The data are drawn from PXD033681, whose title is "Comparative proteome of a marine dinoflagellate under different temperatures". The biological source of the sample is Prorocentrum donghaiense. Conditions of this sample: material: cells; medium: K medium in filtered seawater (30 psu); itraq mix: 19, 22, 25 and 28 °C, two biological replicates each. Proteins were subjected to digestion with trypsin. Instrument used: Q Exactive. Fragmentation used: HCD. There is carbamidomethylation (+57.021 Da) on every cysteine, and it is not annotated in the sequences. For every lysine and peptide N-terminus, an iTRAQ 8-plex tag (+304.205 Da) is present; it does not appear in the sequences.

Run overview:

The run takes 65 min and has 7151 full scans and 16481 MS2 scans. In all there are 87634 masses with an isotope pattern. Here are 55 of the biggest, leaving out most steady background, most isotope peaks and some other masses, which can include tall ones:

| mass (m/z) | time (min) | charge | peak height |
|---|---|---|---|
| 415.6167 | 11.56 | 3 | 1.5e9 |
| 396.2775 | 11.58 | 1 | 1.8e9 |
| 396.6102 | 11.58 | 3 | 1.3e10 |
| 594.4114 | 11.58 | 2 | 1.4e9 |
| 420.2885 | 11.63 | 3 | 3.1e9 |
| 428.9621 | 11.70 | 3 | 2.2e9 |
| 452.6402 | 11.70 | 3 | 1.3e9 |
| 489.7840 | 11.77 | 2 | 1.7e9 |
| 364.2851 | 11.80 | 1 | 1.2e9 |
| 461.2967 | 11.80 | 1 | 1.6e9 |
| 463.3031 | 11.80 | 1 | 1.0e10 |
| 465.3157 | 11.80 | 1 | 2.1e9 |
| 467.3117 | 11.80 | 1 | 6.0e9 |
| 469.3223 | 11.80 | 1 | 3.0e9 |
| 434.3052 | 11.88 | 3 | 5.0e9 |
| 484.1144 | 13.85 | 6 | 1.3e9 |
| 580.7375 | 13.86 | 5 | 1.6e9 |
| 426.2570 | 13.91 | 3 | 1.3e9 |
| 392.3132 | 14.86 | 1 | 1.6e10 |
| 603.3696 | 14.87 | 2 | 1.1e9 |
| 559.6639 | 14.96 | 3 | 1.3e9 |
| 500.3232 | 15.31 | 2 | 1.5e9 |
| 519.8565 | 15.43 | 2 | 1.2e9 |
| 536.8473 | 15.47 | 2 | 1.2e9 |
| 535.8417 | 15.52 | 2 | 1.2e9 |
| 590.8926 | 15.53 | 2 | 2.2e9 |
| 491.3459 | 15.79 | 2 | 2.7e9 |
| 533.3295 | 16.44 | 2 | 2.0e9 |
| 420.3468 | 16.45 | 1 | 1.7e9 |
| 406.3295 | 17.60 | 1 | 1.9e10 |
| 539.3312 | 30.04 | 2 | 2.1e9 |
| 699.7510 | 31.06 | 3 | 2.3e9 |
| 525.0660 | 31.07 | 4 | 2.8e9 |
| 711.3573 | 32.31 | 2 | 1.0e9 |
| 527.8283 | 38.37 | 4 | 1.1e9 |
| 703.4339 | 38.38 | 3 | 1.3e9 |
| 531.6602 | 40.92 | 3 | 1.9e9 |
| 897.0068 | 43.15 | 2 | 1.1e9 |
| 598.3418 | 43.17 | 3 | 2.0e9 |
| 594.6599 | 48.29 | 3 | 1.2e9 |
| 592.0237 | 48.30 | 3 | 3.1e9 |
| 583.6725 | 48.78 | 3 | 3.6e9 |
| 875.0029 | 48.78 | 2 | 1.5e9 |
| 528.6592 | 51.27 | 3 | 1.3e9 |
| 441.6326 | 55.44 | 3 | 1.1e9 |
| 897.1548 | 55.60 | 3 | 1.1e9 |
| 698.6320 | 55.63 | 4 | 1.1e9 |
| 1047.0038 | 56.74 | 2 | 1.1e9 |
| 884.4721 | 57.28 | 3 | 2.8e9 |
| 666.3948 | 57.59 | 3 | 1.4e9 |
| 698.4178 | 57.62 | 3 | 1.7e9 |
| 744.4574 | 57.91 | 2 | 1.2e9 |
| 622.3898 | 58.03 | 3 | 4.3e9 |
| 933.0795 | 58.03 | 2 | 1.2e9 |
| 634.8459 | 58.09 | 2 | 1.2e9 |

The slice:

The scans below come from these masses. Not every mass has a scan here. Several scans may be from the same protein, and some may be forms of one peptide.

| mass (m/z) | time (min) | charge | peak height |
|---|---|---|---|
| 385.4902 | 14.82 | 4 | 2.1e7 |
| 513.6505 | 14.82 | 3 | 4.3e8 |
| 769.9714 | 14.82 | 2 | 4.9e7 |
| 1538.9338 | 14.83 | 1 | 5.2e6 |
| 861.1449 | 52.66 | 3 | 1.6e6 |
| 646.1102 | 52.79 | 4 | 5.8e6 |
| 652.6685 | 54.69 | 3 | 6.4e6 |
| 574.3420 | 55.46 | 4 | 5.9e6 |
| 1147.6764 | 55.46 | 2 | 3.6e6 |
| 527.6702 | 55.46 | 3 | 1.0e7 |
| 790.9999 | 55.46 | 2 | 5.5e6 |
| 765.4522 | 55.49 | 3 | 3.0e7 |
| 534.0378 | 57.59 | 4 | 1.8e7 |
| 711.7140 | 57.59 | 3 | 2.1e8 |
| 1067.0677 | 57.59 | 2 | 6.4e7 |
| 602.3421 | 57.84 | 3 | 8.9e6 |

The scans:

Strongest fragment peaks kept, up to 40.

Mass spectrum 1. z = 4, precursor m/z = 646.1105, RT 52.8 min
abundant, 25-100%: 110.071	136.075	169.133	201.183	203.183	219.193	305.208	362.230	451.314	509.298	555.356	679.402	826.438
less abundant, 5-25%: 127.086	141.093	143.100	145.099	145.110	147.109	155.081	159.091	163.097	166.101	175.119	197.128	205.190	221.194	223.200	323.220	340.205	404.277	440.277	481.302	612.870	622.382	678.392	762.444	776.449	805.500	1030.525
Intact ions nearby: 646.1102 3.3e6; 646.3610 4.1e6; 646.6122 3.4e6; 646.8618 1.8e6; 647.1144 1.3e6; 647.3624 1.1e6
Top hit: GFLGM[+15.9949]FGPVMDPEKK
Confidence: 0.99
Fragment assignments:
| m/z | ion |
|---|---|
| 451.314 | y(1) |
| 555.356 | y(4)++ |
| 612.870 | y(5)++ |
| 678.392 | y(6)++ |
| 776.449 | y(8)++ |
| 362.230 | b(1) |
| 509.298 | b(2) |
| 622.382 | b(3) |
| 679.402 | b(4) |
| 826.438 | b(5) |
| 1030.525 | b(7) |
| 762.444 | b(5)-CH4SO |
| 481.302 | a(2) |
| 127.086 | internal GP-CO |
| 155.081 | internal GP |
| 169.133 | internal PV-CO |
| 197.128 | internal PV |
| 305.208 | cleaved tag |

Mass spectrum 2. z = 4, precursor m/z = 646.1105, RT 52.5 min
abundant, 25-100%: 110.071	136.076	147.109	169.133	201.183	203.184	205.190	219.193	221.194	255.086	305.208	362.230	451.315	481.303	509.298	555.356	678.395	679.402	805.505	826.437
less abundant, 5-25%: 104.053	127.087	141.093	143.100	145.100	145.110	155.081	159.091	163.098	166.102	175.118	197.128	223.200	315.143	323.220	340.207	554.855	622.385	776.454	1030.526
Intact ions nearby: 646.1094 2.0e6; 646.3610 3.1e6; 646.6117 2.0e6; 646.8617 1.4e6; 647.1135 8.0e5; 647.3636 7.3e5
Same precursor as scan 1 and at about the same time. The peaks in common include that scan's b(3), b(4), b(5), b(7), y(1), y(4)++, y(6)++ and y(8)++.
Top hit: GFLGM[+15.9949]FGPVMDPEKK
Confidence: 0.99
Fragment assignments:
| m/z | ion |
|---|---|
| 451.315 | y(1) |
| 555.356 | y(4)++ |
| 678.395 | y(6)++ |
| 776.454 | y(8)++ |
| 362.230 | b(1) |
| 509.298 | b(2) |
| 622.385 | b(3) |
| 679.402 | b(4) |
| 826.437 | b(5) |
| 1030.526 | b(7) |
| 481.303 | a(2) |
| 127.087 | internal GP-CO |
| 155.081 | internal GP |
| 169.133 | internal PV-CO |
| 197.128 | internal PV |
| 104.053 | imm M |
| 305.208 | cleaved tag |

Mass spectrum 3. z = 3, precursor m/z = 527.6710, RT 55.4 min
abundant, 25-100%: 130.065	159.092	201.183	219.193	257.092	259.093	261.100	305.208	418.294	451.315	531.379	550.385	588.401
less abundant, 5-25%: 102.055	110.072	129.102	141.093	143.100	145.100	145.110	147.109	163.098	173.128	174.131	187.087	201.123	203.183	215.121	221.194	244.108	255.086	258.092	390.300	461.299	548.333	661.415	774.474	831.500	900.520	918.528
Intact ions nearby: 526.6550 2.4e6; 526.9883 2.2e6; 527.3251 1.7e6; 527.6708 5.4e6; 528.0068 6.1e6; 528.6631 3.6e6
Top hit: LIGWGSIVK
Confidence: 0.99
Fragment assignments:
| m/z | ion |
|---|---|
| 451.315 | y(1) |
| 550.385 | y(2) |
| 418.294 | b(1) |
| 531.379 | b(2) |
| 588.401 | b(3) |
| 774.474 | b(4) |
| 831.500 | b(5) |
| 918.528 | b(6) |
| 900.520 | b(6)-H2O |
| 390.300 | a(1) |
| 173.128 | internal SI-CO |
| 201.123 | internal SI |
| 244.108 | internal GW |
| 159.092 | imm W |

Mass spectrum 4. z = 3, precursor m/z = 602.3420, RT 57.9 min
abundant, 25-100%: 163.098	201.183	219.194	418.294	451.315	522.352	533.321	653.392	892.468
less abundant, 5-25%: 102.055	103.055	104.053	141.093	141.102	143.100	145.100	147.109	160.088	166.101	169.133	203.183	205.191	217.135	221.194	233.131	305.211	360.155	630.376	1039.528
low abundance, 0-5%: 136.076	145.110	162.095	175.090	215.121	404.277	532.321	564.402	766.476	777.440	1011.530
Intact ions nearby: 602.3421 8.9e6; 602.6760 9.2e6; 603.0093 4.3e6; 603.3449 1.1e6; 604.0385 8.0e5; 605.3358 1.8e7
Top hit: LDPFDFLMAK
Confidence: 0.99
Fragment assignments:
| m/z | ion |
|---|---|
| 451.315 | y(1) |
| 522.352 | y(2) |
| 653.392 | y(3) |
| 766.476 | y(4) |
| 418.294 | b(1) |
| 533.321 | b(2) |
| 630.376 | b(3) |
| 777.440 | b(4) |
| 892.468 | b(5) |
| 1039.528 | b(6) |
| 360.155 | internal DPF |
| 104.053 | imm M |
| 305.211 | cleaved tag |

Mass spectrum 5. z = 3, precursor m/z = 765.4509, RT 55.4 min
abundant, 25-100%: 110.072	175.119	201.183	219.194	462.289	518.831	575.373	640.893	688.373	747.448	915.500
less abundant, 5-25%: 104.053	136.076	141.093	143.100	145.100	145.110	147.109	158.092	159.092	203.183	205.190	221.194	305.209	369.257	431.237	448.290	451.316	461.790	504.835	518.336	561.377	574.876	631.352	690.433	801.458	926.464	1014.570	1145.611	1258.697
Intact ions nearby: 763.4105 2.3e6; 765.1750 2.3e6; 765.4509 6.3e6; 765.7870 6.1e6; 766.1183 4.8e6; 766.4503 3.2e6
Top hit: KGEILMVNIGSLAAGGR
Confidence: 0.99
Fragment assignments:
| m/z | ion |
|---|---|
| 175.119 | y(1) |
| 431.237 | y(5) |
| 631.352 | y(7) |
| 688.373 | y(8) |
| 801.458 | y(9) |
| 915.500 | y(10) |
| 1014.570 | y(11) |
| 1145.611 | y(12) |
| 1258.697 | y(13) |
| 369.257 | b(1)++ |
| 462.289 | b(3)++ |
| 518.831 | b(4)++ |
| 575.373 | b(5)++ |
| 640.893 | b(6)++ |
| 690.433 | b(7)++ |
| 747.448 | b(8)++ |
| 158.092 | y(1)-NH3 |
| 104.053 | imm M |

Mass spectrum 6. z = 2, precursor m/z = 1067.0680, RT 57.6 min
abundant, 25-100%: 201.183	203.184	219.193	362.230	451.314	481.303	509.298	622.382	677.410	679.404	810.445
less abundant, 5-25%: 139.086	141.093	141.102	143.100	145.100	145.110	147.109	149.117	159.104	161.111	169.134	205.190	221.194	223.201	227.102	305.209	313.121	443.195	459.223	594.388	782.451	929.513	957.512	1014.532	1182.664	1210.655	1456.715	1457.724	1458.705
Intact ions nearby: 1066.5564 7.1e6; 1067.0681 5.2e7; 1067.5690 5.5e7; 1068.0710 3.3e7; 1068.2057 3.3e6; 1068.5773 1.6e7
Relative to scan 1, the neutral mass is about 448.29 Da lighter. The peaks in common include scan 1's b(1), b(2), b(3), b(4) and y(1).
Top hit: GFLGMFGPVMDPEK
Confidence: 0.99
Fragment assignments:
| m/z | ion |
|---|---|
| 451.314 | y(1) |
| 677.410 | y(3) |
| 362.230 | b(1) |
| 509.298 | b(2) |
| 622.382 | b(3) |
| 679.404 | b(4) |
| 810.445 | b(5) |
| 957.512 | b(6) |
| 1014.532 | b(7) |
| 1210.655 | b(9) |
| 1456.715 | b(11) |
| 481.303 | a(2) |
| 594.388 | a(3) |
| 782.451 | a(5) |
| 929.513 | a(6) |
| 1182.664 | a(9) |
| 227.102 | internal PE |
| 443.195 | internal PVMD |
| 305.209 | cleaved tag |
| 1457.724 | b(11) isotope |

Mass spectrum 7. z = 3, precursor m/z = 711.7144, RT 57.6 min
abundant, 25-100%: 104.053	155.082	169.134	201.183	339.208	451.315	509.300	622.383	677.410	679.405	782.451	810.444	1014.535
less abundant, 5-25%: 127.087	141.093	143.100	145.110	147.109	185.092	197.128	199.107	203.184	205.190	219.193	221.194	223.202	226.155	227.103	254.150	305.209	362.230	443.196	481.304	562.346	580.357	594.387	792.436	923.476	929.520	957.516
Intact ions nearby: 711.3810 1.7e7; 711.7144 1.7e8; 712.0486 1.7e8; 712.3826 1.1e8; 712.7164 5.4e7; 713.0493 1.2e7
The same neutral mass as scan 6, in a different charge state and at about the same time. The peaks in common include scan 6's b(2), b(3), b(4), b(5), b(6), b(7), y(1) and y(3).
Top hit: GFLGMFGPVMDPEK
Confidence: 0.99
Fragment assignments:
| m/z | ion |
|---|---|
| 451.315 | y(1) |
| 580.357 | y(2) |
| 677.410 | y(3) |
| 339.208 | y(3)++ |
| 792.436 | y(4) |
| 923.476 | y(5) |
| 362.230 | b(1) |
| 509.300 | b(2) |
| 622.383 | b(3) |
| 679.405 | b(4) |
| 810.444 | b(5) |
| 957.516 | b(6) |
| 1014.535 | b(7) |
| 562.346 | y(2)-H2O |
| 481.304 | a(2) |
| 594.387 | a(3) |
| 782.451 | a(5) |
| 929.520 | a(6) |
| 127.087 | internal GP-CO |
| 155.082 | internal GP |
| 169.134 | internal PV-CO |
| 197.128 | internal PV |
| 199.107 | internal PE-CO |
| 227.103 | internal PE |
| 254.150 | internal GPV |
| 443.196 | internal PVMD |
| 104.053 | imm M |
| 305.209 | cleaved tag |

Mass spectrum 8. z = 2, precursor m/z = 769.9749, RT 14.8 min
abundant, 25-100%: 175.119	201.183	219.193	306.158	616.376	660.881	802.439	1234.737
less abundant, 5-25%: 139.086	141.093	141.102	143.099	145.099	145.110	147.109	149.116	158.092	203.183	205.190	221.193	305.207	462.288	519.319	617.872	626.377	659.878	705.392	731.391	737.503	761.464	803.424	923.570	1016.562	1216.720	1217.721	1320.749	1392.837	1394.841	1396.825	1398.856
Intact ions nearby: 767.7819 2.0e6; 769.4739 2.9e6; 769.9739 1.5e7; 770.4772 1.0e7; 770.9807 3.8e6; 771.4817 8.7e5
Top hit: KADGGLTLR
Confidence: 0.99
Fragment assignments:
| m/z | ion |
|---|---|
| 175.119 | y(1) |
| 616.376 | y(6) |
| 731.391 | y(7) |
| 802.439 | y(8) |
| 737.503 | b(1) |
| 923.570 | b(3) |
| 519.319 | b(5)++ |
| 626.377 | b(7)++ |
| 158.092 | y(1)-NH3 |
| 1234.737 | b(7)-NH3 |
| 617.872 | b(7)-NH3++ |
| 761.464 | precursor-NH3++ |

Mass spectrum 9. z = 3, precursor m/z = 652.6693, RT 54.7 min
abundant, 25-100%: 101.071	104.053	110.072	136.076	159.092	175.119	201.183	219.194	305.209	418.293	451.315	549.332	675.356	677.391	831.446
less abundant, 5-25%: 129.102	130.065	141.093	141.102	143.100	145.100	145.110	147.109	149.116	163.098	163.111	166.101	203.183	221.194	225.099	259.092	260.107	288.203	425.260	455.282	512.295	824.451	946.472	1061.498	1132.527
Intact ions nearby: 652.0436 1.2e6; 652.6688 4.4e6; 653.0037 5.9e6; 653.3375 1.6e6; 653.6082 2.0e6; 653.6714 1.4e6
Top hit: LMQFADDGVYSHLR
Confidence: 0.99
Fragment assignments:
| m/z | ion |
|---|---|
| 175.119 | y(1) |
| 288.203 | y(2) |
| 425.260 | y(3) |
| 512.295 | y(4) |
| 675.356 | y(5) |
| 831.446 | y(7) |
| 946.472 | y(8) |
| 1061.498 | y(9) |
| 1132.527 | y(10) |
| 418.293 | b(1) |
| 549.332 | b(2) |
| 677.391 | b(3) |
| 824.451 | b(4) |
| 225.099 | internal SH |
| 260.107 | internal MQ |
| 101.071 | imm Q |
| 104.053 | imm M |
| 110.072 | imm H |
| 136.076 | imm Y |
| 305.209 | cleaved tag |

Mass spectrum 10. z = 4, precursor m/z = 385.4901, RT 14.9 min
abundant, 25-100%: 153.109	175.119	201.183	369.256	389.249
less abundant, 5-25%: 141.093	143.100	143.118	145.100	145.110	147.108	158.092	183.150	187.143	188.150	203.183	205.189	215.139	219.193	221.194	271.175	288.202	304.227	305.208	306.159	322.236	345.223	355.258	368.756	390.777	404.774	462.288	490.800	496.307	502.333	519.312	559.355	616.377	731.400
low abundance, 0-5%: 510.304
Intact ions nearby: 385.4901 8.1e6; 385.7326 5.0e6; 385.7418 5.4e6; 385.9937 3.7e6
Same neutral mass as scan 8, in a different charge state and at about the same time. Recurring here: scan 8's b(5)++, y(1), y(6) and y(7).
Top hit: KADGGLTLR
Confidence: 0.99
Fragment assignments:
| m/z | ion |
|---|---|
| 175.119 | y(1) |
| 288.202 | y(2) |
| 389.249 | y(3) |
| 502.333 | y(4) |
| 559.355 | y(5) |
| 616.377 | y(6) |
| 731.400 | y(7) |
| 369.256 | b(1)++ |
| 404.774 | b(2)++ |
| 462.288 | b(3)++ |
| 490.800 | b(4)++ |
| 519.312 | b(5)++ |
| 158.092 | y(1)-NH3 |
| 271.175 | y(2)-NH3 |
| 510.304 | b(5)-H2O++ |
| 187.143 | internal LT-CO |
| 215.139 | internal LT |

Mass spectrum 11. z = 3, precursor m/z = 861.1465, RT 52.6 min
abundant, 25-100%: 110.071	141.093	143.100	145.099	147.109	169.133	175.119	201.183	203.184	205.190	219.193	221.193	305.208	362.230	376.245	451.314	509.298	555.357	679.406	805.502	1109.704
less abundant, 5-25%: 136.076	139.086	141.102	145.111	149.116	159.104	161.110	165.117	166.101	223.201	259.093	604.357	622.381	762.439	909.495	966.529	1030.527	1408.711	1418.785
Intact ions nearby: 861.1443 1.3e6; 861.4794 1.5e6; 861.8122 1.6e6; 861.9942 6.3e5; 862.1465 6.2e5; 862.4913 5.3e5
Same neutral mass as scan 1, in a different charge state and at about the same time. Recurring here: scan 1's b(1), b(2), b(3), b(4), b(7), y(1) and y(4)++.
Top hit: GFLGM[+15.9949]FGPVMDPEKK
Confidence: 0.98
Fragment assignments:
| m/z | ion |
|---|---|
| 451.314 | y(1) |
| 1109.704 | y(4) |
| 555.357 | y(4)++ |
| 362.230 | b(1) |
| 509.298 | b(2) |
| 622.381 | b(3) |
| 679.406 | b(4) |
| 1030.527 | b(7) |
| 604.357 | y(5)-NH3++ |
| 762.439 | b(5)-CH4SO |
| 966.529 | b(7)-CH4SO |
| 1408.711 | b(11)-CH4SO |
| 305.208 | cleaved tag |

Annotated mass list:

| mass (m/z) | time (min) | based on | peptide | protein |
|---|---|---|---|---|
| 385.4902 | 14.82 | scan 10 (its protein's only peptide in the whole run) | KADGGLTLR | UTP--glucose-1-phosphate uridylyltransferase (A0ABN9RVS9) (rests on one peptide) |
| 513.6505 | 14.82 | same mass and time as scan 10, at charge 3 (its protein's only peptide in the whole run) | KADGGLTLR | UTP--glucose-1-phosphate uridylyltransferase (A0ABN9RVS9) (rests on one peptide) |
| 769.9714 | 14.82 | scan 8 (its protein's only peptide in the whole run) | KADGGLTLR | UTP--glucose-1-phosphate uridylyltransferase (A0ABN9RVS9) (rests on one peptide) |
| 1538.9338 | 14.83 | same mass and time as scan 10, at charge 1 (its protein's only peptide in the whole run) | KADGGLTLR | UTP--glucose-1-phosphate uridylyltransferase (A0ABN9RVS9) (rests on one peptide) |
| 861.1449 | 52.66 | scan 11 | GFLGM[+15.9949]FGPVMDPEKK | Uncharacterized protein (A0ABN9Y1V5) |
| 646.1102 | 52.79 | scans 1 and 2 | GFLGM[+15.9949]FGPVMDPEKK | Uncharacterized protein (A0ABN9Y1V5) |
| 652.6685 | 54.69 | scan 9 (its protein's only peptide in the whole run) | LMQFADDGVYSHLR | Uncharacterized protein (A0ABN9QWC3) (rests on one peptide) |
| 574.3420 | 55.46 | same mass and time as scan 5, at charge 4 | KGEILMVNIGSLAAGGR | protein-synthesizing GTPase (A0ABN9QS96) |
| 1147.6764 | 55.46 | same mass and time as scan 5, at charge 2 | KGEILMVNIGSLAAGGR | protein-synthesizing GTPase (A0ABN9QS96) |
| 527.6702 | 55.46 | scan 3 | LIGWGSIVK | protein-synthesizing GTPase (A0ABN9QS96) |
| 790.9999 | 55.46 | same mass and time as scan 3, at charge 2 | LIGWGSIVK | protein-synthesizing GTPase (A0ABN9QS96) |
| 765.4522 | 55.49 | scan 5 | KGEILMVNIGSLAAGGR | protein-synthesizing GTPase (A0ABN9QS96) |
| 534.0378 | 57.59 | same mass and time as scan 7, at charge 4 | GFLGMFGPVMDPEK | Uncharacterized protein (A0ABN9Y1V5) |
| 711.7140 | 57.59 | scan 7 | GFLGMFGPVMDPEK | Uncharacterized protein (A0ABN9Y1V5) |
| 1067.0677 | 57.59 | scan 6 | GFLGMFGPVMDPEK | Uncharacterized protein (A0ABN9Y1V5) |
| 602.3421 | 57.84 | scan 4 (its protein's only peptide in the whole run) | LDPFDFLMAK | Uncharacterized protein (A0ABN9QES3) (rests on one peptide) |

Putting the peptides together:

- Scans 1, 2, 6, 7 and 11: 2 peptides of Uncharacterized protein (PCOR1329_LOCUS81747, A0ABN9Y1V5, Prorocentrum cordatum). These scans cover residues 597-611 of its 1061 residues.
- Scans 3 and 5: 2 peptides of protein-synthesizing GTPase (PCOR1329_LOCUS14272, A0ABN9QS96, Prorocentrum cordatum). These scans cover residues 615-631 and 669-677 of its 689 residues.